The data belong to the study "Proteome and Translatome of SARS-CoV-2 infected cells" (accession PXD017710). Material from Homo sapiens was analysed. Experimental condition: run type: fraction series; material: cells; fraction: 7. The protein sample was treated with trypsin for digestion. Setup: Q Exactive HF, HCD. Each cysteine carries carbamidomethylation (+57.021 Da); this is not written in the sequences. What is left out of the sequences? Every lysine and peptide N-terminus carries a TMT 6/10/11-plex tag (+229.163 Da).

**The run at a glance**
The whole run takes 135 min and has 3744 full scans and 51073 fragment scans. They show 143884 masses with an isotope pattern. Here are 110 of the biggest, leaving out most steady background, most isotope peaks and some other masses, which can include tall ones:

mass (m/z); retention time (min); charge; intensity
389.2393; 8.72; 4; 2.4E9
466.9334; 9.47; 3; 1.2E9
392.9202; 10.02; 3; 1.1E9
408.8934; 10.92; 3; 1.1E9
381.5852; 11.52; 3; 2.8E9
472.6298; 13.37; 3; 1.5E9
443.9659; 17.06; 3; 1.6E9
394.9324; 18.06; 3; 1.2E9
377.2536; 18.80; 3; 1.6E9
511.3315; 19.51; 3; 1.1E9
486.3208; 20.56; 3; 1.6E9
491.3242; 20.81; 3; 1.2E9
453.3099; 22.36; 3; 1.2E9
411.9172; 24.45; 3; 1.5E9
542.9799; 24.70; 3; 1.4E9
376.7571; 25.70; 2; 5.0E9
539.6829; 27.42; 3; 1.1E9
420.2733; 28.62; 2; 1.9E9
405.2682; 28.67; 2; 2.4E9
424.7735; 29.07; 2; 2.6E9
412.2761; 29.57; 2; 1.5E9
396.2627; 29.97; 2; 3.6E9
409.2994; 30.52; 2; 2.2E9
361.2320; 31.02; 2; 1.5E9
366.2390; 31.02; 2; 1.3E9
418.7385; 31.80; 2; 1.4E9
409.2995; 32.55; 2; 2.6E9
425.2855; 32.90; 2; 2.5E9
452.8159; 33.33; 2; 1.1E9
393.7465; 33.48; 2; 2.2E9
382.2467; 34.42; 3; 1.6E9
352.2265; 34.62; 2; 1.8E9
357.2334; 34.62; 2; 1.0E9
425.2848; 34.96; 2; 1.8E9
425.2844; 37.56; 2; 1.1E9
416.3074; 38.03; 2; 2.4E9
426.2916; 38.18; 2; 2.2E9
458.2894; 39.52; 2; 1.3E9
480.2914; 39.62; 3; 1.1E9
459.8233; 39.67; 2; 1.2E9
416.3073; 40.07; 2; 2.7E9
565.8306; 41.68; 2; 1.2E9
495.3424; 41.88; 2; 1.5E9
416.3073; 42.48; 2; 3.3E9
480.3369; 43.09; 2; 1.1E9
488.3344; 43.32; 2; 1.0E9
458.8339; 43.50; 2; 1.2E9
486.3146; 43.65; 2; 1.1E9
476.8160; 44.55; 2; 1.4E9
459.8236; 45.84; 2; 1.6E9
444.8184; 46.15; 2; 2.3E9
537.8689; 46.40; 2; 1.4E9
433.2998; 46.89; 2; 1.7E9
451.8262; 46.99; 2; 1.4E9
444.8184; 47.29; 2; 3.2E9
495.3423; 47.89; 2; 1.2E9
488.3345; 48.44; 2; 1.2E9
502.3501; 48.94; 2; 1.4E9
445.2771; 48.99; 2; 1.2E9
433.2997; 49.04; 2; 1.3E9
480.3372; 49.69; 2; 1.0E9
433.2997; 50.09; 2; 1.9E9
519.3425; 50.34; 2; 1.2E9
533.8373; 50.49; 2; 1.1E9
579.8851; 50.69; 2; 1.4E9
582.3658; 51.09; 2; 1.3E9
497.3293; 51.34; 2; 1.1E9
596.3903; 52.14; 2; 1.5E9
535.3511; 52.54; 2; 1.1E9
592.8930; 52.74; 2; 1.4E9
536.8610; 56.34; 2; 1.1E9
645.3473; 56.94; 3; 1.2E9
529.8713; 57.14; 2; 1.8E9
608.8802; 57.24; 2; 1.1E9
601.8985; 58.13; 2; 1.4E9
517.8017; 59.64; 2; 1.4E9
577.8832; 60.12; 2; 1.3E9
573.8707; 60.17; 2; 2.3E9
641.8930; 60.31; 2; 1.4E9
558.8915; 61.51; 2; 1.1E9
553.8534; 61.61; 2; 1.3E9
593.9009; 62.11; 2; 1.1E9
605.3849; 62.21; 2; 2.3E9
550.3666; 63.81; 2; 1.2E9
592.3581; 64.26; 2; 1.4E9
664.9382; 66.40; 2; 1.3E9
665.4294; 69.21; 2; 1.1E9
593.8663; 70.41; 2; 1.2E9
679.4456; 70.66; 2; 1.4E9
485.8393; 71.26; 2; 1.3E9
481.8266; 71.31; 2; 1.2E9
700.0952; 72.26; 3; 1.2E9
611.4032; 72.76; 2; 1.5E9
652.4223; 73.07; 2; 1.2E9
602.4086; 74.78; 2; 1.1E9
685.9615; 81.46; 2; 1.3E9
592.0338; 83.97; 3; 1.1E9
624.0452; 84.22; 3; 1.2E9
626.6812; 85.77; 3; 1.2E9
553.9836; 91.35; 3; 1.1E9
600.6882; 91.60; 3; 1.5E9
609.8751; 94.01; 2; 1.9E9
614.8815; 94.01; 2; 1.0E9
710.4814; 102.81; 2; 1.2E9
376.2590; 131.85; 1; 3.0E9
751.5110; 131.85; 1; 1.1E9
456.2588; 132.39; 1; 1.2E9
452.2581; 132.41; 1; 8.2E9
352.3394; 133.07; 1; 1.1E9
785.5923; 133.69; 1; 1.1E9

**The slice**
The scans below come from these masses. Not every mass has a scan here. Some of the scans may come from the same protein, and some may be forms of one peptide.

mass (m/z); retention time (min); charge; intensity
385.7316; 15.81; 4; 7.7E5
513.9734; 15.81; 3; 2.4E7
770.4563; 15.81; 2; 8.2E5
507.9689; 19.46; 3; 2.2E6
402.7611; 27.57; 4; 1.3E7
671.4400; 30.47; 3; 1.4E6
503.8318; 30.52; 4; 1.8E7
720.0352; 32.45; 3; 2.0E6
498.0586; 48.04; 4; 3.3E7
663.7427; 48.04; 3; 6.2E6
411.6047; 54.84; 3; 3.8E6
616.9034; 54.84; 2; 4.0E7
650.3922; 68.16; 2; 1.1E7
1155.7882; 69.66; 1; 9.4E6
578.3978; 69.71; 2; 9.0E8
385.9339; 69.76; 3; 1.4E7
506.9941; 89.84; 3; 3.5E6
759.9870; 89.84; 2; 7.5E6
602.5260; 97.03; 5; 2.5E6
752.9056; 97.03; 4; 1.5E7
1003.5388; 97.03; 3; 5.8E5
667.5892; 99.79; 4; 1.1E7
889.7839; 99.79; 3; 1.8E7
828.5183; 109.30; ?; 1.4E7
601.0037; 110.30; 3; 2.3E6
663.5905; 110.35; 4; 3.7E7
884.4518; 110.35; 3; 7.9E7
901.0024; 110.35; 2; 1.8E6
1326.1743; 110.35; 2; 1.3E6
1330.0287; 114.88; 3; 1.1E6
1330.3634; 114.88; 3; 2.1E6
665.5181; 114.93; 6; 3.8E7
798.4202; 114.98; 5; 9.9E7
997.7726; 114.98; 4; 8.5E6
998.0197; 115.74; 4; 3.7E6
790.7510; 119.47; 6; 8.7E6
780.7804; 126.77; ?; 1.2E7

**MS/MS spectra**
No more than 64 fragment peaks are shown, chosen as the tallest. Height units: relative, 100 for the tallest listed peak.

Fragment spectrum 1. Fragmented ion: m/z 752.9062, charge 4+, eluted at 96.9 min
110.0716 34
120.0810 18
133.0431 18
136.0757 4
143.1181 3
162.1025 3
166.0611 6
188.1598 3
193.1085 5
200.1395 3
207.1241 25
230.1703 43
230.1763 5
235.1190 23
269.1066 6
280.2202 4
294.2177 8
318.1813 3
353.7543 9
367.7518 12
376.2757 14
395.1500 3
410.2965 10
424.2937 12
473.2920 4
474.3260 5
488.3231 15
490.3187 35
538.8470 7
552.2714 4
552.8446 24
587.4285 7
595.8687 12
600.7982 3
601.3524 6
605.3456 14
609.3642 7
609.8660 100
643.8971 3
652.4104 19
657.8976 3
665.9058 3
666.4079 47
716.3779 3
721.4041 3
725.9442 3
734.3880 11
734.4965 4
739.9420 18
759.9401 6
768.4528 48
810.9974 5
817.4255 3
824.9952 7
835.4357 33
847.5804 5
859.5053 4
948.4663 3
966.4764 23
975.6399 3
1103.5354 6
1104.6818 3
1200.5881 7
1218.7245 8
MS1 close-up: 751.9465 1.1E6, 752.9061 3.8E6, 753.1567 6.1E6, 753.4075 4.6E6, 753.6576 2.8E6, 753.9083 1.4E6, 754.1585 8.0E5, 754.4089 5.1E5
Peptide: KFIQENIFGICPHMTEDNK
Confidence: confident
Identified fragments: 609.8660 (b6²⁺), 768.4528 (b9²⁺), 666.4079 (b7²⁺), 230.1703 (cleaved tag), 490.3187 (y2), 110.0716 (Imm-H), 835.4357 (y5), 207.1241 (internal-PH-CO), 552.8446 (b5²⁺), 966.4764 (y6), 235.1190 (internal-PH), 120.0810 (Imm-F), 133.0431 (Imm-C(cam)), 739.9420 (b8²⁺), 488.3231 (b4²⁺), 605.3456 (y3), 376.2757 (y1), 424.2937 (b3²⁺), 367.7518 (b2²⁺), 734.3880 (y4), 1218.7245 (b6), 294.2177 (b1²⁺), 1200.5881 (y8), 824.9952 (b10²⁺), 587.4285 (b1), 759.9401 (b9-NH3²⁺), 269.1066 (internal-HM), 1103.5354 (y7), 601.3524 (b6-NH3²⁺), 847.5804 (b3), 473.2920 (y2-NH3), 734.4965 (b2), 552.2714 (y7²⁺), 975.6399 (b4), 948.4663 (y6-H2O), 657.8976 (b7-NH3²⁺), 1104.6818 (b5), 395.1500 (internal-CPH), 817.4255 (y5-H2O), 600.7982 (y8²⁺), 318.1813 (internal-IFG), 716.3779 (y4-H2O)

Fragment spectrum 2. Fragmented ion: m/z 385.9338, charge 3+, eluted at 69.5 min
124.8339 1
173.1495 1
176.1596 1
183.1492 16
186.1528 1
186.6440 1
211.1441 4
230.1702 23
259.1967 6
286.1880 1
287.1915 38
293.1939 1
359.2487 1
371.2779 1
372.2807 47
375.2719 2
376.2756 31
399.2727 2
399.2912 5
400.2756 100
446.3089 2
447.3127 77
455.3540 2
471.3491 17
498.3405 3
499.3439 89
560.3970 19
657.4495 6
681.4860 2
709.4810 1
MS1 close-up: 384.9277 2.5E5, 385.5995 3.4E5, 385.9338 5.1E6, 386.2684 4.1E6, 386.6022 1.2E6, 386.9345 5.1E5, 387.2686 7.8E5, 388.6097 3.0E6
Peptide: GIVPLAK
Confidence: confident
Identified fragments: 400.2756 (b2), 499.3439 (b3), 447.3127 (y2), 372.2807 (a2), 287.1915 (b1), 376.2756 (y1), 230.1702 (cleaved tag), 560.3970 (y3), 471.3491 (a3), 183.1492 (internal-PL-CO), 657.4495 (y4), 259.1967 (a1), 211.1441 (internal-PL), 681.4860 (a5), 709.4810 (b5), 359.2487 (y1-NH3)

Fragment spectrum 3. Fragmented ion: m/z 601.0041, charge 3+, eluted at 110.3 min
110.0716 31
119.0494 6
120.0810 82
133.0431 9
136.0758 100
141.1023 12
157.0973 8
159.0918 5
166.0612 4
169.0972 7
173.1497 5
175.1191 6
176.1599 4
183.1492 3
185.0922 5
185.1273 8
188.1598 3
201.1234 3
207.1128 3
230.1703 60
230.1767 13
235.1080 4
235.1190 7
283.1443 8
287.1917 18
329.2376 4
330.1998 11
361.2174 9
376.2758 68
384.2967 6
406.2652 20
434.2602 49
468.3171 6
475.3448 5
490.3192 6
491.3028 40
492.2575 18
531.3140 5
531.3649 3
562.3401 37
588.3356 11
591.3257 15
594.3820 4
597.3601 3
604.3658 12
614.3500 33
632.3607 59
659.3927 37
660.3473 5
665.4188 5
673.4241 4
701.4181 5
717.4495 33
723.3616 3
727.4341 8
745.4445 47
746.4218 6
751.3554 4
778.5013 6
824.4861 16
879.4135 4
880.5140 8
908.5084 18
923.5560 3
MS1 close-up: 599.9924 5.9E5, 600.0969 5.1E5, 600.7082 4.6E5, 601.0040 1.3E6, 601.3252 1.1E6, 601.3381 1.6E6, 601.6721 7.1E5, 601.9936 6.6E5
Peptide: GFPTIYFSPAN(+0.98)K
Confidence: confident
Identified fragments: 136.0758 (Imm-Y), 120.0810 (Imm-F), 376.2758 (y1), 230.1703 (cleaved tag), 632.3607 (b4), 434.2602 (b2), 745.4445 (b5), 491.3028 (y2), 562.3401 (y3), 659.3927 (y4), 717.4495 (a5), 614.3500 (b4-H2O), 406.2652 (a2), 287.1917 (b1), 908.5084 (b6), 141.1023 (internal-PA-CO), 604.3658 (a4), 330.1998 (y4²⁺), 727.4341 (b5-H2O), 880.5140 (a6), 157.0973 (internal-SP-CO), 169.0972 (internal-PA), 746.4218 (y5), 185.0922 (internal-SP), 531.3140 (b3), 235.1080 (internal-FS), 207.1128 (internal-FS-CO)

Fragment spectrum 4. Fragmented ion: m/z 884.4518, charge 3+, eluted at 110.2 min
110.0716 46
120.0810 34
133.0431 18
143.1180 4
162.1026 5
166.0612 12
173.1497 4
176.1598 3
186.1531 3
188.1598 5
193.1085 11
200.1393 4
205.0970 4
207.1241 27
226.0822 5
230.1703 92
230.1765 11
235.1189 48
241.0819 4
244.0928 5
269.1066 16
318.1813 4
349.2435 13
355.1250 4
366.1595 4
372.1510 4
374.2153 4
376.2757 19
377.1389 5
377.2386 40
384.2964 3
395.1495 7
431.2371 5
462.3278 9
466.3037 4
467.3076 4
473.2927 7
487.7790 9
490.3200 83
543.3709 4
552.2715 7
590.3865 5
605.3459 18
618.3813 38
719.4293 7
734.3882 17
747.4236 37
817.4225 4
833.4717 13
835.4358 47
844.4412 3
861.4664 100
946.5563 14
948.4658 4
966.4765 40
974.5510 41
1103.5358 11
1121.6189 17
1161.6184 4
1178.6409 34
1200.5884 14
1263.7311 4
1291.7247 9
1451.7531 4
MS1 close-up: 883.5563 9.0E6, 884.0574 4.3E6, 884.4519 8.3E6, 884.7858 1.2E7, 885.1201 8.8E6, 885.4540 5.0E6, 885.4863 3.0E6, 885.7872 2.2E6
Against scan 1, the neutral mass is about 357.26 Da lighter. Recurring here: scan 1's y1, y3, y4, y5, y6, y7, y7²⁺ and y8. Moved by the same mass: that scan's b2 to 377.2386 (b1 here), b3 to 490.3200 (b2 here), b4 to 618.3813 (b3 here), b5 to 747.4236 (b4 here), b6 to 861.4664 (b5 here).
Peptide: FIQENIFGICPHMTEDNK
Confidence: confident
Identified fragments: 861.4664 (b5), 230.1703 (cleaved tag), 490.3200 (b2), 235.1189 (internal-PH), 835.4358 (y5), 110.0716 (Imm-H), 974.5510 (b6), 966.4765 (y6), 377.2386 (b1), 618.3813 (b3), 747.4236 (b4), 120.0810 (Imm-F), 1178.6409 (b8), 207.1241 (internal-PH-CO), 376.2757 (y1), 605.3459 (y3), 133.0431 (Imm-C(cam)), 1121.6189 (b7), 734.3882 (y4), 269.1066 (internal-HM), 946.5563 (a6), 1200.5884 (y8), 349.2435 (a1), 833.4717 (a5), 1103.5358 (y7), 462.3278 (a2), 1291.7247 (b9), 552.2715 (y7²⁺), 395.1495 (internal-CPH), 473.2927 (y2-NH3), 719.4293 (a4), 226.0822 (internal-EN-H2O), 590.3865 (a3), 244.0928 (internal-EN), 318.1813 (internal-IFG), 1451.7531 (b10), 948.4658 (y6-H2O), 205.0970 (internal-FG), 1263.7311 (a9), 366.1595 (internal-PHM), 817.4225 (y5-H2O), 372.1510 (internal-QEN), 1161.6184 (b8-NH3), 844.4412 (b5-NH3)

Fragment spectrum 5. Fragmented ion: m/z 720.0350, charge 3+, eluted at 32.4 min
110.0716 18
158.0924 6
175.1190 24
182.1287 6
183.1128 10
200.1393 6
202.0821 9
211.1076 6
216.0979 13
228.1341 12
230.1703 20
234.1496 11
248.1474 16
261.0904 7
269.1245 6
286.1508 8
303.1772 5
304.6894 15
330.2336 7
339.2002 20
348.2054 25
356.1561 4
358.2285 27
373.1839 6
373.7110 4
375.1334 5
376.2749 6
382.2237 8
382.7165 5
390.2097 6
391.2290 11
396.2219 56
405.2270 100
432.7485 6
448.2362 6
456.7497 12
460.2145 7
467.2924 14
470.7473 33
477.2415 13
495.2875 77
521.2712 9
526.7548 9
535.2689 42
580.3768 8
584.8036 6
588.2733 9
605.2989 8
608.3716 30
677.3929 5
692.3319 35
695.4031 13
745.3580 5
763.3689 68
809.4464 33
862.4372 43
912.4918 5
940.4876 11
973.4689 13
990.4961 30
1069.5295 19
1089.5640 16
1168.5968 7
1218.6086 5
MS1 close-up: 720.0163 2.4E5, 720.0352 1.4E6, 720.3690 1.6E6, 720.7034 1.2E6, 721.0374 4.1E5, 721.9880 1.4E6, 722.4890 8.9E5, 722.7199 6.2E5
Peptide: QHLSNMEVQVASQSSQR
Confidence: confident
Identified fragments: 405.2270 (b5²⁺), 495.2875 (b2), 763.3689 (y7), 396.2219 (b5-H2O²⁺), 862.4372 (y8), 535.2689 (b7²⁺), 692.3319 (y6), 809.4464 (b5), 470.7473 (b6²⁺), 990.4961 (y9), 608.3716 (b3), 358.2285 (b1), 348.2054 (b4²⁺), 175.1190 (y1), 230.1703 (cleaved tag), 339.2002 (b4-H2O²⁺), 1069.5295 (b7), 110.0716 (Imm-H), 1089.5640 (y10), 248.1474 (b2²⁺), 304.6894 (b3²⁺), 467.2924 (a2), 973.4689 (y9-NH3), 695.4031 (b4), 216.0979 (internal-SQ), 477.2415 (y4), 228.1341 (internal-VQ), 940.4876 (b6), 526.7548 (b7-NH3²⁺), 202.0821 (internal-SN), 588.2733 (y5-NH3), 580.3768 (a3), 286.1508 (y2-NH3), 605.2989 (y5), 1168.5968 (b8), 261.0904 (internal-ME), 460.2145 (y4-NH3), 330.2336 (a1), 158.0924 (y1-NH3), 390.2097 (y3), 373.1839 (y3-NH3), 584.8036 (b8²⁺), 200.1393 (internal-VQ-CO), 677.3929 (b4-H2O), 912.4918 (a6), 1218.6086 (y11), 745.3580 (y7-H2O), 303.1772 (y2), 375.1334 (internal-NME)

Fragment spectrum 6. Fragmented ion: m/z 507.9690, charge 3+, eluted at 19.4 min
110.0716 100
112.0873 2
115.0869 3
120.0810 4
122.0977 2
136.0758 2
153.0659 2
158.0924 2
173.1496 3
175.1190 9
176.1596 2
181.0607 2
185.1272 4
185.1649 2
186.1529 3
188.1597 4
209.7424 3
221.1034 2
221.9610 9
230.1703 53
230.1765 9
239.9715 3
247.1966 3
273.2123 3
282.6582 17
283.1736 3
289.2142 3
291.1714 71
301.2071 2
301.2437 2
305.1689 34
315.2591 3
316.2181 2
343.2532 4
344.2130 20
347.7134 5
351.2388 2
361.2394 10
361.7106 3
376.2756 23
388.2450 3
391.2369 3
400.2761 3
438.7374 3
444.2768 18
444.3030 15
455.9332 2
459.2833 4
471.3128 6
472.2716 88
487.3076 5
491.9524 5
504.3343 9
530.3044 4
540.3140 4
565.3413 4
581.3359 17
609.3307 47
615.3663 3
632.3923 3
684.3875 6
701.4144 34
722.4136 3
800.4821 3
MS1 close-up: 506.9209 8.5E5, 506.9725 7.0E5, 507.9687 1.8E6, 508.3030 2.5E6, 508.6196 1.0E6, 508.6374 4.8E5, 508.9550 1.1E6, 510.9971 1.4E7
Peptide: NQHLVS(-18.01)QQK
Confidence: fairly confident
Identified fragments: 110.0716 (Imm-H), 472.2716 (b2), 230.1703 (cleaved tag), 609.3307 (b3), 701.4144 (y4), 305.1689 (b3²⁺), 376.2756 (y1), 344.2130 (b1), 444.2768 (a2), 581.3359 (a3), 504.3343 (y2), 684.3875 (y4-NH3), 487.3076 (y2-NH3), 632.3923 (y3), 800.4821 (y5), 361.7106 (b4²⁺), 615.3663 (y3-NH3), 722.4136 (b4), 316.2181 (a1)

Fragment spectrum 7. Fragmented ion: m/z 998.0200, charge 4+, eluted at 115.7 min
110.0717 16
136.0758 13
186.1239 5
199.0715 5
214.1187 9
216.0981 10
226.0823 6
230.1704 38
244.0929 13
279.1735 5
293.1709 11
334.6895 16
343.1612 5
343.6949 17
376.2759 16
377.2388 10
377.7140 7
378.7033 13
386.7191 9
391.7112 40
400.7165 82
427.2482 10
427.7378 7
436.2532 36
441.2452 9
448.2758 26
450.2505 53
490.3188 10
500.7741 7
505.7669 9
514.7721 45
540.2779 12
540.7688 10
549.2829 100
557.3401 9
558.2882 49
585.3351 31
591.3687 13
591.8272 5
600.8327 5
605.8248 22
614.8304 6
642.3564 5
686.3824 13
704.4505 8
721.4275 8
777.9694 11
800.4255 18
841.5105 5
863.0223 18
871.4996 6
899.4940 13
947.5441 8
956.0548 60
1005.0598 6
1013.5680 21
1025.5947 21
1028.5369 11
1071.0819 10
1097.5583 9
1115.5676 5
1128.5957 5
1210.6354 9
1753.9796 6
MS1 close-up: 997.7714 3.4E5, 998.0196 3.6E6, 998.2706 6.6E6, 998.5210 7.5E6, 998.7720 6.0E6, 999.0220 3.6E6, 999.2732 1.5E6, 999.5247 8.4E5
Peptide: FAHTNVESLVNEYDDN(+0.98)GEGIILFRPSHLTNK
Confidence: fairly confident
Identified fragments: 549.2829 (b8-H2O²⁺), 400.7165 (b5²⁺), 956.0548 (y15²⁺), 450.2505 (b6²⁺), 558.2882 (b8²⁺), 514.7721 (b7²⁺), 391.7112 (b5-H2O²⁺), 230.1704 (cleaved tag), 585.3351 (b3), 448.2758 (b2), 605.8248 (b9-H2O²⁺), 1013.5680 (y16²⁺), 1025.5947 (y7), 863.0223 (y13²⁺), 800.4255 (b5), 343.6949 (b4²⁺), 376.2759 (y1), 334.6895 (b4-H2O²⁺), 110.0717 (Imm-H), 591.3687 (y3), 136.0758 (Imm-Y), 686.3824 (b4), 244.0929 (internal-NE), 899.4940 (b6), 293.1709 (b3²⁺), 777.9694 (y11²⁺), 1028.5369 (b7), 1071.0819 (y17²⁺), 216.0981 (internal-TN), 490.3188 (y2), 377.2388 (b1), 1097.5583 (b8-H2O), 505.7669 (b7-H2O²⁺), 441.2452 (b6-H2O²⁺), 214.1187 (internal-NV), 557.3401 (a3), 1210.6354 (b9-H2O), 704.4505 (y4), 721.4275 (y10²⁺), 947.5441 (y15-NH3²⁺), 871.4996 (a6), 614.8304 (b9²⁺), 1005.0598 (y16-NH3²⁺), 226.0823 (internal-NE-H2O), 1128.5957 (y18²⁺), 1115.5676 (b8), 343.1612 (internal-NVE), 841.5105 (y5), 186.1239 (internal-NV-CO)

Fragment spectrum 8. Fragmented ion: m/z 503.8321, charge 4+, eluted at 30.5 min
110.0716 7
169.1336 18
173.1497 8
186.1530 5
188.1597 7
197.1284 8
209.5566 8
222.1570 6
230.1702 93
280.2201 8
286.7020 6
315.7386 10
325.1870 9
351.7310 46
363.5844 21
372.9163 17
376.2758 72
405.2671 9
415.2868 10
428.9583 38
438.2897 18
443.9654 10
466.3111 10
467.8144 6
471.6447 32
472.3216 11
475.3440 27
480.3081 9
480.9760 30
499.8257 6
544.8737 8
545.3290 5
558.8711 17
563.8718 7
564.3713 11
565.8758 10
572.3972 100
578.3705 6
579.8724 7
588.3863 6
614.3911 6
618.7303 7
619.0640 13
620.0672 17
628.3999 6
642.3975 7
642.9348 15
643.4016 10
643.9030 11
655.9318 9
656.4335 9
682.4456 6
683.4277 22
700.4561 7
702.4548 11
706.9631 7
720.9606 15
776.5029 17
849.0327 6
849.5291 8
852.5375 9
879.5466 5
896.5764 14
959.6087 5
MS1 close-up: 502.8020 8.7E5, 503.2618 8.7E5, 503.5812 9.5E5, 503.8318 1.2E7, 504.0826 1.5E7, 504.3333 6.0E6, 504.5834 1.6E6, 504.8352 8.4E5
Peptide: KDGKPVQPVK
Confidence: confident
Identified fragments: 572.3972 (y3), 230.1702 (cleaved tag), 376.2758 (y1), 351.7310 (b2²⁺), 480.9760 (b7³⁺), 475.3440 (y2), 683.4277 (y4-NH3), 169.1336 (internal-PV-CO), 438.2897 (b6³⁺), 372.9163 (b4³⁺), 558.8711 (b4²⁺), 720.9606 (b7²⁺), 896.5764 (y6), 702.4548 (b2), 415.2868 (internal-GK), 656.4335 (y8²⁺ iso1), 405.2671 (b5³⁺), 655.9318 (y8²⁺), 325.1870 (internal-PVQ), 197.1284 (internal-PV), 700.4561 (y4), 682.4456 (y4-H2O), 286.7020 (y3²⁺), 879.5466 (y6-NH3)

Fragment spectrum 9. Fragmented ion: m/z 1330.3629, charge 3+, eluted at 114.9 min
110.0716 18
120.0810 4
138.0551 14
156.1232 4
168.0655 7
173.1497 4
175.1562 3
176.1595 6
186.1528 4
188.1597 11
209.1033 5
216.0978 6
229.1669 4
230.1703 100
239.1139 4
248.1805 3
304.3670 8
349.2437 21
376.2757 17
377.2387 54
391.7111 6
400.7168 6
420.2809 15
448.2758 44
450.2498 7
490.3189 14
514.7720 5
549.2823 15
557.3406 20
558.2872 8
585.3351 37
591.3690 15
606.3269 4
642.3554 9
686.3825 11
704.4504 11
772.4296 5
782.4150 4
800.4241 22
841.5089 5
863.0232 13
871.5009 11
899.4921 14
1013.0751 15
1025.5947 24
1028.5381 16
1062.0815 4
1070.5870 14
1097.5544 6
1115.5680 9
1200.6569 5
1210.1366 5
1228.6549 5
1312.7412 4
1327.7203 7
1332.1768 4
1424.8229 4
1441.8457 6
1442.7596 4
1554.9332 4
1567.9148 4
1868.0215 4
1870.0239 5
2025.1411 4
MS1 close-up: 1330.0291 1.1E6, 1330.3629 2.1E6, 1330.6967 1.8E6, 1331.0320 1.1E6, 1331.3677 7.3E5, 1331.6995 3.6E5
Peptide: FAHTNVESLVNEYDDNGEGIILFRPSHLTNK at M+1
Confidence: confident
Identified fragments: 230.1703 (cleaved tag), 377.2387 (b1), 448.2758 (b2), 585.3351 (b3), 1025.5947 (y7), 800.4241 (b5), 349.2437 (a1), 557.3406 (a3), 110.0716 (Imm-H), 376.2757 (y1), 1028.5381 (b7), 591.3690 (y3), 549.2823 (b8-H2O²⁺), 420.2809 (a2), 1013.0751 (y16²⁺), 1070.5870 (y17²⁺), 899.4921 (b6), 490.3189 (y2), 863.0232 (y13²⁺), 704.4504 (y4), 686.3825 (b4), 871.5009 (a6), 1115.5680 (b8), 558.2872 (b8²⁺), 1327.7203 (b10), 450.2498 (b6²⁺), 1097.5544 (b8-H2O), 216.0978 (internal-TN), 400.7168 (b5²⁺), 1441.8457 (y10), 391.7111 (b5-H2O²⁺), 514.7720 (b7²⁺), 209.1033 (internal-AH), 1228.6549 (b9), 772.4296 (a5), 841.5089 (y5), 1200.6569 (a9), 1062.0815 (y17-NH3²⁺), 1424.8229 (y10-NH3), 1554.9332 (y11), 782.4150 (b5-H2O), 239.1139 (internal-HT), 120.0810 (Imm-F), 2025.1411 (y16)

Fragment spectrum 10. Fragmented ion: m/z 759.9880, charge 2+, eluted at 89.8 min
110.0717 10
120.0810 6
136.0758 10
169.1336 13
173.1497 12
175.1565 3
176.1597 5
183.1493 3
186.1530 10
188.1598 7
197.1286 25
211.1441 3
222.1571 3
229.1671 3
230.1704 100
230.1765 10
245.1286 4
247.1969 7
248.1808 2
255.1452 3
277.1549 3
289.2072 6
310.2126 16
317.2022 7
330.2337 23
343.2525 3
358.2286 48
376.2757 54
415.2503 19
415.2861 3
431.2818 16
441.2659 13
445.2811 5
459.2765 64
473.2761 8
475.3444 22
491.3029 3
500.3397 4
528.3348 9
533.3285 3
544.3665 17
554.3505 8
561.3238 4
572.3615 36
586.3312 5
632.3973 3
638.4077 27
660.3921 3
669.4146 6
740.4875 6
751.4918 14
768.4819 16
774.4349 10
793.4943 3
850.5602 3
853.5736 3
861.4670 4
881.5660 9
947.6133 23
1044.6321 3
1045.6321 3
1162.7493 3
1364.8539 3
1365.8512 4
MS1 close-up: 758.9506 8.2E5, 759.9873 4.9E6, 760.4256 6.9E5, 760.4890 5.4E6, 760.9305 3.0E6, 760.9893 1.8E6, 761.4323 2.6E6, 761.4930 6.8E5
Peptide: QTLPVIYVK
Confidence: confident
Identified fragments: 230.1704 (cleaved tag), 459.2765 (b2), 376.2757 (y1), 358.2286 (b1), 572.3615 (b3), 638.4077 (y3), 197.1286 (internal-PV), 947.6133 (y6), 330.2337 (a1), 475.3444 (y2), 544.3665 (a3), 310.2126 (internal-LPV), 768.4819 (b5), 431.2818 (a2), 751.4918 (y4), 169.1336 (internal-PV-CO), 441.2659 (b2-H2O), 136.0758 (Imm-Y), 881.5660 (b6), 473.2761 (internal-PVIY), 554.3505 (b3-H2O), 740.4875 (a5), 669.4146 (b4), 1045.6321 (b7 iso1), 853.5736 (a6), 1044.6321 (b7), 277.1549 (internal-IY), 211.1441 (internal-LP), 850.5602 (y5), 183.1493 (internal-LP-CO)

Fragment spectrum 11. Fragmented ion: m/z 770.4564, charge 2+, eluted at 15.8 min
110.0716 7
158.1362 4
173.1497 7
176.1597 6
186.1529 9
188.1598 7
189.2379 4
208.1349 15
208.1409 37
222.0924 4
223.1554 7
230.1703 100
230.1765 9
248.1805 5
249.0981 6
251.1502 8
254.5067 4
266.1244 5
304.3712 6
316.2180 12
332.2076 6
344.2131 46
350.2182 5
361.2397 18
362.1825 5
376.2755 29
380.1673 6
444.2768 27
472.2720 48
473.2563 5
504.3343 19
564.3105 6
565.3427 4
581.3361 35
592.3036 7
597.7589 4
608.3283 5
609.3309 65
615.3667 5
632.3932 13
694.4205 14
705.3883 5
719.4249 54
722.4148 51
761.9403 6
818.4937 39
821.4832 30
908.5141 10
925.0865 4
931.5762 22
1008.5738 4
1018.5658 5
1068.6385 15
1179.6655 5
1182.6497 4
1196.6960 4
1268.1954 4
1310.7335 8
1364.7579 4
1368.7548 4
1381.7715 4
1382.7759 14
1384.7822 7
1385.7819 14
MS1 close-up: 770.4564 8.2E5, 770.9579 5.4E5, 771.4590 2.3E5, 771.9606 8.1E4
Against scan 6, the neutral mass is about 18.01 Da heavier. The peaks in common include that scan's b1, b2, b3, b4, y1, y2 and y3. Moved by the same mass: scan 6's y4 to 719.4249, y5 to 818.4937.
Peptide: NQHLVSQQK
Confidence: confident
Identified fragments: 230.1703 (cleaved tag), 609.3309 (b3), 719.4249 (y4), 722.4148 (b4), 472.2720 (b2), 344.2131 (b1), 818.4937 (y5), 581.3361 (a3), 821.4832 (b5), 376.2755 (y1), 444.2768 (a2), 931.5762 (y6), 504.3343 (y2), 1068.6385 (y7), 694.4205 (a4), 632.3932 (y3), 316.2180 (a1), 908.5141 (b6), 251.1502 (internal-HL), 592.3036 (b3-NH3), 223.1554 (internal-HL-CO), 110.0716 (Imm-H), 761.9403 (parent-NH3²⁺), 1179.6655 (y8-NH3), 1018.5658 (b7-H2O), 266.1244 (internal-QH), 705.3883 (b4-NH3), 615.3667 (y3-NH3), 350.2182 (internal-HLV), 1196.6960 (y8)

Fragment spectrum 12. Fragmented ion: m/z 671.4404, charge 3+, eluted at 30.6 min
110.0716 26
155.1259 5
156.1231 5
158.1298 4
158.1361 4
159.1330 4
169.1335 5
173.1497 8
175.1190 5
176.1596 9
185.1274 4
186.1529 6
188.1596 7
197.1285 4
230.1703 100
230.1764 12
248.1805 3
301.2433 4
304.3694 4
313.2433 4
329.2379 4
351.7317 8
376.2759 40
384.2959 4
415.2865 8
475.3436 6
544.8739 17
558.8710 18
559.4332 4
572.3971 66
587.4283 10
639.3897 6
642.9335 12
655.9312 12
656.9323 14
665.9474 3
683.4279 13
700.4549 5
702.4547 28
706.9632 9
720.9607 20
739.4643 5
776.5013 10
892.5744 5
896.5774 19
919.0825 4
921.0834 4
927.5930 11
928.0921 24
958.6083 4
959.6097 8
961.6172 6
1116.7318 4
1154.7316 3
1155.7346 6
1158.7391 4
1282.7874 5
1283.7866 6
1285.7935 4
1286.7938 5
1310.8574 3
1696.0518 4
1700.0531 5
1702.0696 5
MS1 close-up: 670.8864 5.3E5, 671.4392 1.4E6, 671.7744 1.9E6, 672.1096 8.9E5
The same neutral mass as scan 8, in a different charge state and at about the same time. Shared peaks include that scan's b4²⁺, b7²⁺, y1, y2, y3, y4, y6 and y8²⁺.
Peptide: KDGKPVQPVK
Confidence: confident
Identified fragments: 230.1703 (cleaved tag), 572.3971 (y3), 376.2759 (y1), 702.4547 (b2), 720.9607 (b7²⁺), 896.5774 (y6), 558.8710 (b4²⁺), 656.9323 (b6²⁺), 683.4279 (y4-NH3), 655.9312 (y8²⁺), 587.4283 (b1), 351.7317 (b2²⁺), 475.3436 (y2), 700.4549 (y4), 1116.7318 (b4), 559.4332 (a1), 1310.8574 (y8)

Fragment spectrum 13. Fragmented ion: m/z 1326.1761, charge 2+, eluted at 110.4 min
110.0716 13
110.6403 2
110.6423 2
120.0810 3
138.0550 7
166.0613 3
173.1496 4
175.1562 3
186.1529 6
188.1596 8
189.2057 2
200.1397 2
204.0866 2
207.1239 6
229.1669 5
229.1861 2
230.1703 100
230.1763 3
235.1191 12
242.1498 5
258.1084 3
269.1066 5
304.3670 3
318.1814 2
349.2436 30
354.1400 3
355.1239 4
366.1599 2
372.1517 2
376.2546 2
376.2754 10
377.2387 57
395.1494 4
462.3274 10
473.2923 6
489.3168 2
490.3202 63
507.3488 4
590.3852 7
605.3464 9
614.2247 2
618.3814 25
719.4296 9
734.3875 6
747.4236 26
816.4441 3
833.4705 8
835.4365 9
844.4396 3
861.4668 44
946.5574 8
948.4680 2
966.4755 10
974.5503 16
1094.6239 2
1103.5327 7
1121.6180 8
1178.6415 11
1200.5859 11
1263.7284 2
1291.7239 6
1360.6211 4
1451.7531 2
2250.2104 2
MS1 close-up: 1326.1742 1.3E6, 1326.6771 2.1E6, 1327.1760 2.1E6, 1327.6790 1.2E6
Same neutral mass as scan 4, in a different charge state and at about the same time. Recurring here: that scan's b10, y1, y3, y4, y5, y6, y7 and y8.
Peptide: FIQENIFGICPHMTEDNK
Confidence: confident
Identified fragments: 230.1703 (cleaved tag), 490.3202 (b2), 377.2387 (b1), 861.4668 (b5), 349.2436 (a1), 747.4236 (b4), 618.3814 (b3), 974.5503 (b6), 110.0716 (Imm-H), 235.1191 (internal-PH), 1178.6415 (b8), 1200.5859 (y8), 462.3274 (a2), 376.2754 (y1), 966.4755 (y6), 719.4296 (a4), 835.4365 (y5), 605.3464 (y3), 1121.6180 (b7), 833.4705 (a5), 946.5574 (a6), 590.3852 (a3), 1103.5327 (y7), 473.2923 (y2-NH3), 207.1239 (internal-PH-CO), 734.3875 (y4), 1291.7239 (b9), 269.1066 (internal-HM), 242.1498 (internal-IQ), 1360.6211 (y9), 395.1494 (internal-CPH), 120.0810 (Imm-F), 258.1084 (internal-QE), 844.4396 (b5-NH3), 354.1400 (internal-QEN-H2O), 318.1814 (internal-IFG), 1451.7531 (b10), 1263.7284 (a9), 948.4680 (y6-H2O), 366.1599 (internal-PHM), 372.1517 (internal-QEN)

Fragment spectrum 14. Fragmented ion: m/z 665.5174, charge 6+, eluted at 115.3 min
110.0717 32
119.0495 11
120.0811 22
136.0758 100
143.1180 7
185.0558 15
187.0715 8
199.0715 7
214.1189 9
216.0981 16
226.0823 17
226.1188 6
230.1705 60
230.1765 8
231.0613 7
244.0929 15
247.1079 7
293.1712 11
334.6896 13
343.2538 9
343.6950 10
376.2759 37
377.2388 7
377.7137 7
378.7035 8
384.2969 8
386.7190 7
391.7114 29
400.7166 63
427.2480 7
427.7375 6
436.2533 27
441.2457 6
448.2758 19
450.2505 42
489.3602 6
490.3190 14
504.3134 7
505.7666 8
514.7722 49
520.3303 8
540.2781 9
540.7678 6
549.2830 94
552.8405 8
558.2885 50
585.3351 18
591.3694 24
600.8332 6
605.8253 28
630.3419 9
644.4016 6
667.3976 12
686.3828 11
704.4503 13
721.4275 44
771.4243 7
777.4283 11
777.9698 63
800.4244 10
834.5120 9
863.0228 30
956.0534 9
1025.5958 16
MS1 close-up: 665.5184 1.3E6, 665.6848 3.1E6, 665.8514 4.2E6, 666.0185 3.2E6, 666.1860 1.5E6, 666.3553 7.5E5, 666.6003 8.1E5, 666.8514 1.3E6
Against scan 7, the neutral mass is about 0.99 Da lighter. Recurring here: scan 7's y2, y3, y4, y7, y10²⁺, y11²⁺, y13²⁺ and y15²⁺.
Peptide: FAHTNVESLVNEYDDNGEGIILFRPSHLTNK
Confidence: confident
Identified fragments: 136.0758 (Imm-Y), 549.2830 (b8-H2O²⁺), 777.9698 (y11²⁺), 400.7166 (b5²⁺), 230.1705 (cleaved tag), 558.2885 (b8²⁺), 514.7722 (b7²⁺), 721.4275 (y10²⁺), 450.2505 (b6²⁺), 376.2759 (y1), 110.0717 (Imm-H), 863.0228 (y13²⁺), 391.7114 (b5-H2O²⁺), 605.8253 (b9-H2O²⁺), 591.3694 (y3), 120.0811 (Imm-F), 448.2758 (b2), 585.3351 (b3), 226.0823 (internal-NE-H2O), 1025.5958 (y7), 216.0981 (internal-TN), 244.0929 (internal-NE), 490.3190 (y2), 334.6896 (b4-H2O²⁺), 704.4503 (y4), 686.3828 (b4), 293.1712 (b3²⁺), 343.6950 (b4²⁺), 800.4244 (b5), 834.5120 (y12²⁺), 956.0534 (y15²⁺), 214.1189 (internal-NV), 187.0715 (internal-GE), 505.7666 (b7-H2O²⁺), 377.2388 (b1), 231.0613 (internal-DD), 441.2457 (b6-H2O²⁺)

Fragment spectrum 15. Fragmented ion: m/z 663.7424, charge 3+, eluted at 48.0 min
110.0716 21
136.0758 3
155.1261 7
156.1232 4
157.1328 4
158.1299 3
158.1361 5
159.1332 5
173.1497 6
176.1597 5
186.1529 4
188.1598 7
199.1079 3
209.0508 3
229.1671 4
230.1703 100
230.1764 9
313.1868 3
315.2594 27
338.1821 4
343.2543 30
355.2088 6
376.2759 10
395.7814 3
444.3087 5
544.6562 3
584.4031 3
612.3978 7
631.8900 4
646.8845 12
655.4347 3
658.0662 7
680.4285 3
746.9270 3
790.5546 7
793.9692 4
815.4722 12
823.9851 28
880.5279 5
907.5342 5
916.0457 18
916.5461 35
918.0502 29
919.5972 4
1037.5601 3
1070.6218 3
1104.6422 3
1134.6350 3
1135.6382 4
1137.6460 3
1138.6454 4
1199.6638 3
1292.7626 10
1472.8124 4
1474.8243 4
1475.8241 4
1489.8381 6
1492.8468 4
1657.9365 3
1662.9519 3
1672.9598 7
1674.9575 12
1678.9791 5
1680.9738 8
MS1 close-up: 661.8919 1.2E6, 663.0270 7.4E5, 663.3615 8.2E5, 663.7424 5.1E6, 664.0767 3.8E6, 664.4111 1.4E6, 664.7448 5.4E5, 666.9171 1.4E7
Peptide: IPTRPFEEGKK
Confidence: confident
Identified fragments: 230.1703 (cleaved tag), 343.2543 (b1), 823.9851 (y10²⁺), 315.2594 (a1), 815.4722 (y10-NH3²⁺), 646.8845 (y7²⁺), 1292.7626 (y7), 376.2759 (y1), 790.5546 (y3), 658.0662 (parent-NH3³⁺), 355.2088 (internal-PTR), 919.5972 (y4), 1199.6638 (b8), 395.7814 (y3²⁺), 680.4285 (b4-NH3), 1070.6218 (b7)

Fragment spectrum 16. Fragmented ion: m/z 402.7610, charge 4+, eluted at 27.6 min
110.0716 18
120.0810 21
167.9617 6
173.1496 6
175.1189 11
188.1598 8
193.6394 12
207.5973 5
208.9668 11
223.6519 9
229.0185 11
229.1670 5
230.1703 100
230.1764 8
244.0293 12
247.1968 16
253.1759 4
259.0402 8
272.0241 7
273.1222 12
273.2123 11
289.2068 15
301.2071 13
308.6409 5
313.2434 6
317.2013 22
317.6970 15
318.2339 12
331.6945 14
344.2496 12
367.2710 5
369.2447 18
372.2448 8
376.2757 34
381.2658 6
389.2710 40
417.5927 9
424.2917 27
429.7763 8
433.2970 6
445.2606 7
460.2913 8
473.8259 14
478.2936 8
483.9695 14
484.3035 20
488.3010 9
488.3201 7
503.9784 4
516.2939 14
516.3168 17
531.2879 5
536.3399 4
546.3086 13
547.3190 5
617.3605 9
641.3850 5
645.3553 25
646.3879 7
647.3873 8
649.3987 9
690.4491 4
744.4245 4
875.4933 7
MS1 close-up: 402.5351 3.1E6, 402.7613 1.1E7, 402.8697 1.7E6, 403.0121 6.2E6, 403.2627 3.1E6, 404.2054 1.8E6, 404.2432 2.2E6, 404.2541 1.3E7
Peptide: RFEVNKK
Confidence: confident
Identified fragments: 230.1703 (cleaved tag), 376.2757 (y1), 424.2917 (y3²⁺), 645.3553 (b3-NH3), 120.0810 (Imm-F), 516.3168 (b2-NH3), 331.6945 (b3²⁺), 473.8259 (y4²⁺), 193.6394 (b1²⁺), 875.4933 (b5), 367.2710 (y2²⁺), 744.4245 (b4-NH3)

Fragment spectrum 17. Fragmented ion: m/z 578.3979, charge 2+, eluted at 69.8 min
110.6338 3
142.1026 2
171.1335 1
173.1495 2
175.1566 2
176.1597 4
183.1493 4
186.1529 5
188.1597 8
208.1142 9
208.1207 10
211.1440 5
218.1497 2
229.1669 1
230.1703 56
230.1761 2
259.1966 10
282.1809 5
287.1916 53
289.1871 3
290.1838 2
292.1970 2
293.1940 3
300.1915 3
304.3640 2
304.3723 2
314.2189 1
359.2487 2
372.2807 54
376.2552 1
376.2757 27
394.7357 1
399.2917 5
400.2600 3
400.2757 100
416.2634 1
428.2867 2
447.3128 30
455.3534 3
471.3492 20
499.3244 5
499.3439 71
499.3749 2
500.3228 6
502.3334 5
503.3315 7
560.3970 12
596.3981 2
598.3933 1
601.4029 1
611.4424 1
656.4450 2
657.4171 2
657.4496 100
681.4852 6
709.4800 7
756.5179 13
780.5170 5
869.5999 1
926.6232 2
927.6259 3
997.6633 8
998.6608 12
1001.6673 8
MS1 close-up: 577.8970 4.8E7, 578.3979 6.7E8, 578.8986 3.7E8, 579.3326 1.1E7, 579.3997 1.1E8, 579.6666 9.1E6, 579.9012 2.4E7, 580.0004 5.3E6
The same neutral mass as scan 2, in a different charge state and at about the same time. Recurring here: scan 2's b1, b2, b3, b5, y1, y2, y3 and y4.
Peptide: GIVPLAK
Confidence: confident
Identified fragments: 657.4496 (y4), 400.2757 (b2), 499.3439 (b3), 230.1703 (cleaved tag), 372.2807 (a2), 287.1916 (b1), 447.3128 (y2), 376.2757 (y1), 471.3492 (a3), 756.5179 (y5), 560.3970 (y3), 259.1966 (a1), 709.4800 (b5), 681.4852 (a5), 282.1809 (internal-PLA), 211.1440 (internal-PL), 780.5170 (b6), 183.1493 (internal-PL-CO), 596.3981 (b4), 359.2487 (y1-NH3), 869.5999 (y6)

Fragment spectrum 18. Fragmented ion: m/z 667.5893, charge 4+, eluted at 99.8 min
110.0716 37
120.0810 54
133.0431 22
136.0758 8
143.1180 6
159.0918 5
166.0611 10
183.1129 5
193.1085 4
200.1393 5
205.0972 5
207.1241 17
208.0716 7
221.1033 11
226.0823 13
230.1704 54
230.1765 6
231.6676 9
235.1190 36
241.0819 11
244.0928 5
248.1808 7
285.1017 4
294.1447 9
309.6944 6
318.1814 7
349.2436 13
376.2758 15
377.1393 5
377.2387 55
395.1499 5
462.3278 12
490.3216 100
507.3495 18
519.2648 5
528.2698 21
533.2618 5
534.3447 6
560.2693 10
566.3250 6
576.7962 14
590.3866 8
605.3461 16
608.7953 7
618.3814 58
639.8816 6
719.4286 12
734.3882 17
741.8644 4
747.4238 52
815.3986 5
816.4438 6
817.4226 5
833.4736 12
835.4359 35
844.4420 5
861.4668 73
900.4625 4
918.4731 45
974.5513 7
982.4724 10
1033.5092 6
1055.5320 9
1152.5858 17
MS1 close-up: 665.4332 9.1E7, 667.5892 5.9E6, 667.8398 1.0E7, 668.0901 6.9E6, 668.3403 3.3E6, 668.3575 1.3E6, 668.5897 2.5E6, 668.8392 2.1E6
Relative to scan 13, the neutral mass is about 15.99 Da heavier. Recurring here: that scan's b3, b4, b5, b6, y1, y3, y4 and y5. Moved by the same mass: scan 13's y6 to 982.4724.
Peptide: FIQENIFGICPHM(+15.99)TEDNK
Confidence: confident
Identified fragments: 490.3216 (b2), 861.4668 (b5), 618.3814 (b3), 377.2387 (b1), 120.0810 (Imm-F), 230.1704 (cleaved tag), 747.4238 (b4), 918.4731 (y6-CH4SO), 110.0716 (Imm-H), 235.1190 (internal-PH), 835.4359 (y5), 133.0431 (Imm-C(cam)), 528.2698 (y7-CH4SO²⁺), 734.3882 (y4), 1152.5858 (y8-CH4SO), 207.1241 (internal-PH-CO), 605.3461 (y3), 376.2758 (y1), 576.7962 (y8-CH4SO²⁺), 349.2436 (a1), 226.0823 (internal-EN-H2O), 719.4286 (a4), 833.4736 (a5), 462.3278 (a2), 560.2693 (y7²⁺), 982.4724 (y6), 1055.5320 (y7-CH4SO), 590.3866 (a3), 608.7953 (y8²⁺), 974.5513 (b6), 318.1814 (internal-IFG), 205.0972 (internal-FG), 244.0928 (internal-EN), 395.1499 (internal-CPH), 844.4420 (b5-NH3), 817.4226 (y5-H2O), 285.1017 (internal-HM(+15.99))

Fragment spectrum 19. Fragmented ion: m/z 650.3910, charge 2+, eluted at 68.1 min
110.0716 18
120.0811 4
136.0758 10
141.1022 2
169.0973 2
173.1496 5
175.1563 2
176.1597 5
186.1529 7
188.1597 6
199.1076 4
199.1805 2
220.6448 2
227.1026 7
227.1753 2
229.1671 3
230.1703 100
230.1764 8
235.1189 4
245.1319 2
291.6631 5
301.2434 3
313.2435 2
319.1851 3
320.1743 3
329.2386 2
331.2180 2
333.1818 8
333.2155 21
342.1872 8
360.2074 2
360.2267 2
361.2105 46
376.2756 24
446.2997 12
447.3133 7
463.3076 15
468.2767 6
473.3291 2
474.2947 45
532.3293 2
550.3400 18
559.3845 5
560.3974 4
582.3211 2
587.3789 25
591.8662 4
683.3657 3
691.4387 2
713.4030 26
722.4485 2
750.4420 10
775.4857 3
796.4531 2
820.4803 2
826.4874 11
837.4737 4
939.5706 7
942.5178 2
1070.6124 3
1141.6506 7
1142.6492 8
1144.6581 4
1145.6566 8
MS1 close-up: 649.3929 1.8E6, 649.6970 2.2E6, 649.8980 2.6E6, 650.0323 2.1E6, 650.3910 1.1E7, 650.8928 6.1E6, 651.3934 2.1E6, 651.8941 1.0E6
Peptide: MLIYSSK
Confidence: tentative
Runners-up: MLLYSSK, tentative
Identified fragments (top candidate): 230.1703 (cleaved tag), 361.2105 (b1), 474.2947 (b2), 713.4030 (y4), 587.3789 (b3), 376.2756 (y1), 333.2155 (a1), 550.3400 (y3), 463.3076 (y2), 446.2997 (a2), 826.4874 (y5), 750.4420 (b4), 136.0758 (Imm-Y), 939.5706 (y6), 559.3845 (a3), 837.4737 (b5), 199.1805 (internal-LI-CO), 722.4485 (a4), 227.1753 (internal-LI), 532.3293 (y3-H2O)
Probably co-isolated: THNTLYAPEMLAK, 3+, precursor 649.70. Ions: 447.3133 (y2), 468.2767 (b2), 560.3974 (y3), 582.3211 (b3), 683.3657 (b4), 691.4387 (y4), 796.4531 (b5), 820.4803 (y5)

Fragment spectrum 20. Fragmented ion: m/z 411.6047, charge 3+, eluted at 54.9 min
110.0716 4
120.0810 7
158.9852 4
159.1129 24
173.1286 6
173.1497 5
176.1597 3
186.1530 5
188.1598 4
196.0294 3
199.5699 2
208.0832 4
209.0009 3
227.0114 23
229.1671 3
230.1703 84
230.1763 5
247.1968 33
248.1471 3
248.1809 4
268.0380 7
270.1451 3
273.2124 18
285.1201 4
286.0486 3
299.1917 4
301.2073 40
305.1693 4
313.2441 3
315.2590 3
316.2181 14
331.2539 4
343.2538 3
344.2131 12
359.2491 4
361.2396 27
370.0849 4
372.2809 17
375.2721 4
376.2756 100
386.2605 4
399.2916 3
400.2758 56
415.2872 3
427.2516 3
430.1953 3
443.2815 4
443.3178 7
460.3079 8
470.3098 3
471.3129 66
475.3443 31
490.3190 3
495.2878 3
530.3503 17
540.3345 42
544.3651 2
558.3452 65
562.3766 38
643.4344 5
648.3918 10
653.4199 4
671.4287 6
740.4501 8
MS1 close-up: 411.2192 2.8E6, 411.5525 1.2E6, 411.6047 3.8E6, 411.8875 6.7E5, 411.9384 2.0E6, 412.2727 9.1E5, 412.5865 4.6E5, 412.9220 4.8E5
Peptide: AVASLSVK
Confidence: confident
Identified fragments: 376.2756 (y1), 230.1703 (cleaved tag), 471.3129 (b3), 558.3452 (b4), 400.2758 (b2), 540.3345 (b4-H2O), 301.2073 (b1), 562.3766 (y3), 475.3443 (y2), 273.2124 (a1), 372.2809 (a2), 530.3503 (a4), 740.4501 (b6-H2O), 443.3178 (a3), 671.4287 (b5), 643.4344 (a5), 359.2491 (y1-NH3), 653.4199 (b5-H2O), 544.3651 (y3-H2O)

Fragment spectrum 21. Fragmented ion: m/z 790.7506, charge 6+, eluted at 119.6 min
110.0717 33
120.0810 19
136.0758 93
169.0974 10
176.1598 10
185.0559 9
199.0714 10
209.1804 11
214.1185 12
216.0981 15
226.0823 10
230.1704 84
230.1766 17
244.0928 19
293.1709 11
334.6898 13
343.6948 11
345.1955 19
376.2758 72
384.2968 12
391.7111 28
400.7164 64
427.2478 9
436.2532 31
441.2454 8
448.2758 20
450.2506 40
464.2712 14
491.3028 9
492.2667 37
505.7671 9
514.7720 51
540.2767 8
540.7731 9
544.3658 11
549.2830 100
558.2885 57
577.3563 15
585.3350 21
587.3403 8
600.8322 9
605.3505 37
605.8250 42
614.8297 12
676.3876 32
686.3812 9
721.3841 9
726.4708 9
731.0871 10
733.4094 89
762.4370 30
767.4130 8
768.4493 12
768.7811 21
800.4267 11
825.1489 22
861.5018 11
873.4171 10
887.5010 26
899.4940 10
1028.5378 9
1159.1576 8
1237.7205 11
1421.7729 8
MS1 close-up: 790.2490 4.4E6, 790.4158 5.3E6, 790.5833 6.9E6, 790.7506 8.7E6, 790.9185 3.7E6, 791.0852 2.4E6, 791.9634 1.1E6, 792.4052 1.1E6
Peptide: FAHTNVESLVNEYDDNGEGIILFRPSHLTNKFEDK at M+3
Confidence: leaning
Runners-up: FAHTNVESLVNEYDDN(+0.98)GEGIILFRPSHLTNKFEDK at M+2, doubtful
Identified fragments (top candidate): 549.2830 (b8-H2O²⁺), 136.0758 (Imm-Y), 230.1704 (cleaved tag), 376.2758 (y1), 400.7164 (b5²⁺), 558.2885 (b8²⁺), 514.7720 (b7²⁺), 605.8250 (b9-H2O²⁺), 450.2506 (b6²⁺), 110.0717 (Imm-H), 391.7111 (b5-H2O²⁺), 887.5010 (y11²⁺), 825.1489 (y17³⁺), 768.7811 (y15³⁺ iso1), 585.3350 (b3), 448.2758 (b2), 120.0810 (Imm-F), 244.0928 (internal-NE), 216.0981 (internal-TN), 334.6898 (b4-H2O²⁺), 614.8297 (b9²⁺), 768.4493 (y15³⁺), 214.1185 (internal-NV), 800.4267 (b5), 293.1709 (b3²⁺), 343.6948 (b4²⁺), 226.0823 (internal-NE-H2O), 899.4940 (b6), 491.3028 (y2), 686.3812 (b4), 1028.5378 (b7), 505.7671 (b7-H2O²⁺), 721.3841 (b11²⁺), 767.4130 (y4), 441.2454 (b6-H2O²⁺)

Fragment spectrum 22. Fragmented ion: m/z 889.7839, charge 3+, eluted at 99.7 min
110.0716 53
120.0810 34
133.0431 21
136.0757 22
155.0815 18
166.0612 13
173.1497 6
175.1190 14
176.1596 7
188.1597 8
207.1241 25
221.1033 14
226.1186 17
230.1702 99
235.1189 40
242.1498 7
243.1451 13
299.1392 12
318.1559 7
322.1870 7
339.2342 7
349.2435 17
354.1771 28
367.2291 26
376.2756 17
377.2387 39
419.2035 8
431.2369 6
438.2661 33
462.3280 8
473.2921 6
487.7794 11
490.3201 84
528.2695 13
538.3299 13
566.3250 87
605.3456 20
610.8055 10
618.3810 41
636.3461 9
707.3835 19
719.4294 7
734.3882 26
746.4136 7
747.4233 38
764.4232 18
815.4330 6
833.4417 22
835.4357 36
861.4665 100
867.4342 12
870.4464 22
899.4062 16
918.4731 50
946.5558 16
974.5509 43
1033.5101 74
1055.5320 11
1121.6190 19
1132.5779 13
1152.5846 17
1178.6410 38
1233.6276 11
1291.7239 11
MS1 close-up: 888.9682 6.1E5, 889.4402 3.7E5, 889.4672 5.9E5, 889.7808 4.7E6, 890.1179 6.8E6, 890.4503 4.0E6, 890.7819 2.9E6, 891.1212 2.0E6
Same neutral mass as scan 18, in a different charge state and at about the same time. Recurring here: scan 18's b3, b4, b5, b6, y1, y3, y4 and y5.
Peptide: FIQENIFGICPHM(+15.99)TEDNK
Confidence: confident
Identified fragments: 861.4665 (b5), 230.1702 (cleaved tag), 490.3201 (b2), 110.0716 (Imm-H), 918.4731 (y6-CH4SO), 974.5509 (b6), 618.3810 (b3), 235.1189 (internal-PH), 377.2387 (b1), 1178.6410 (b8), 747.4233 (b4), 835.4357 (y5), 120.0810 (Imm-F), 734.3882 (y4), 207.1241 (internal-PH-CO), 133.0431 (Imm-C(cam)), 605.3456 (y3), 1121.6190 (b7), 1152.5846 (y8-CH4SO), 376.2756 (y1), 349.2435 (a1), 946.5558 (a6), 1055.5320 (y7-CH4SO), 1291.7239 (b9), 462.3280 (a2), 719.4294 (a4), 242.1498 (internal-IQ), 473.2921 (y2-NH3)

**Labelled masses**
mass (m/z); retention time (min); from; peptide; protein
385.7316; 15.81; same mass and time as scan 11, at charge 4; NQHLVSQQK; TPR
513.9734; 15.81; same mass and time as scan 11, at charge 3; NQHLVSQQK; TPR
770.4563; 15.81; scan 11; NQHLVSQQK; TPR
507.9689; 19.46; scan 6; NQHLVS(-18.01)QQK; TPR
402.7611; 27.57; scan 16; RFEVNKK; ZMAT2
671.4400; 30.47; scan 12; KDGKPVQPVK; ZMAT2
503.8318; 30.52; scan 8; KDGKPVQPVK; ZMAT2
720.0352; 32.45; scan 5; QHLSNMEVQVASQSSQR; TPR
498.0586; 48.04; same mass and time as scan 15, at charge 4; IPTRPFEEGKK; GORASP2
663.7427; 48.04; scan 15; IPTRPFEEGKK; GORASP2
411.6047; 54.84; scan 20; AVASLSVK; TPR
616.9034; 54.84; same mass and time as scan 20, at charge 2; AVASLSVK; TPR
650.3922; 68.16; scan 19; MLIYSSK (I or L uncertain); GORASP2 (or a close relative)
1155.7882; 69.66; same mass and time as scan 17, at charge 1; GIVPLAK; PDIA3 (or a close relative)
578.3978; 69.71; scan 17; GIVPLAK; PDIA3 (or a close relative)
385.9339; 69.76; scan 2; GIVPLAK; PDIA3 (or a close relative)
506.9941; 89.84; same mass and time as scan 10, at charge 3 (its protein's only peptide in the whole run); QTLPVIYVK; GSK3B (rests on one peptide)
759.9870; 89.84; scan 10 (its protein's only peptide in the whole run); QTLPVIYVK; GSK3B (rests on one peptide)
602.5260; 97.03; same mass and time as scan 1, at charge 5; KFIQENIFGICPHMTEDNK; PDIA3
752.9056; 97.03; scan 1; KFIQENIFGICPHMTEDNK; PDIA3
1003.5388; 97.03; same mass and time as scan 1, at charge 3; KFIQENIFGICPHMTEDNK; PDIA3
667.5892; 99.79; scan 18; FIQENIFGICPHM(+15.99)TEDNK; PDIA3
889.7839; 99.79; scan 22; FIQENIFGICPHM(+15.99)TEDNK; PDIA3
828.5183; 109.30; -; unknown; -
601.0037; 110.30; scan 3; GFPTIYFSPAN(+0.98)K; PDIA3
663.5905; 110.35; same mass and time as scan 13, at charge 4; FIQENIFGICPHMTEDNK; PDIA3
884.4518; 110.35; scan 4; FIQENIFGICPHMTEDNK; PDIA3
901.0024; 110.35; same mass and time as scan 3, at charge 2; GFPTIYFSPAN(+0.98)K; PDIA3
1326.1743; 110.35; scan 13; FIQENIFGICPHMTEDNK; PDIA3
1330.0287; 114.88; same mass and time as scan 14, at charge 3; FAHTNVESLVNEYDDNGEGIILFRPSHLTNK; PDIA3
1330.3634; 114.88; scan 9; FAHTNVESLVNEYDDNGEGIILFRPSHLTNK at M+1; PDIA3
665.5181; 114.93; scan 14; FAHTNVESLVNEYDDNGEGIILFRPSHLTNK; PDIA3
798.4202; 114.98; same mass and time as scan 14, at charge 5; FAHTNVESLVNEYDDNGEGIILFRPSHLTNK; PDIA3
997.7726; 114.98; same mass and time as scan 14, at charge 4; FAHTNVESLVNEYDDNGEGIILFRPSHLTNK; PDIA3
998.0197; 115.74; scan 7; FAHTNVESLVNEYDDN(+0.98)GEGIILFRPSHLTNK; PDIA3
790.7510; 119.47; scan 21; FAHTNVESLVNEYDDNGEGIILFRPSHLTNKFEDK at M+3 (uncertain); PDIA3
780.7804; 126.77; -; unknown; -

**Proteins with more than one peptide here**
- Scans 1, 2, 3, 4, 7, 9, 13, 14, 17, 18, 21 and 22: 6 peptides of Protein disulfide-isomerase A3 (PDIA3, P30101). These scans cover residues 76-82, 184-218, 234-252 and 449-460 of its 505 residues. 1 of the peptides could also come from a close relative.
- Scans 5, 6, 11 and 20: 3 peptides of Nucleoprotein TPR (TPR, P12270). These scans cover residues 450-457, 906-922 and 1339-1347 of its 2363 residues.
- Scans 8, 12 and 16: 2 peptides of Zinc finger matrin-type protein 2 (ZMAT2, Q96NC0). These scans cover residues 36-45 and 125-131 of its 199 residues.
- Scans 15 and 19: 2 peptides of Golgi reassembly-stacking protein 2 (GORASP2, Q9H8Y8). These scans cover residues 69-75 and 202-212 of its 452 residues. 1 of the peptides could also come from a close relative.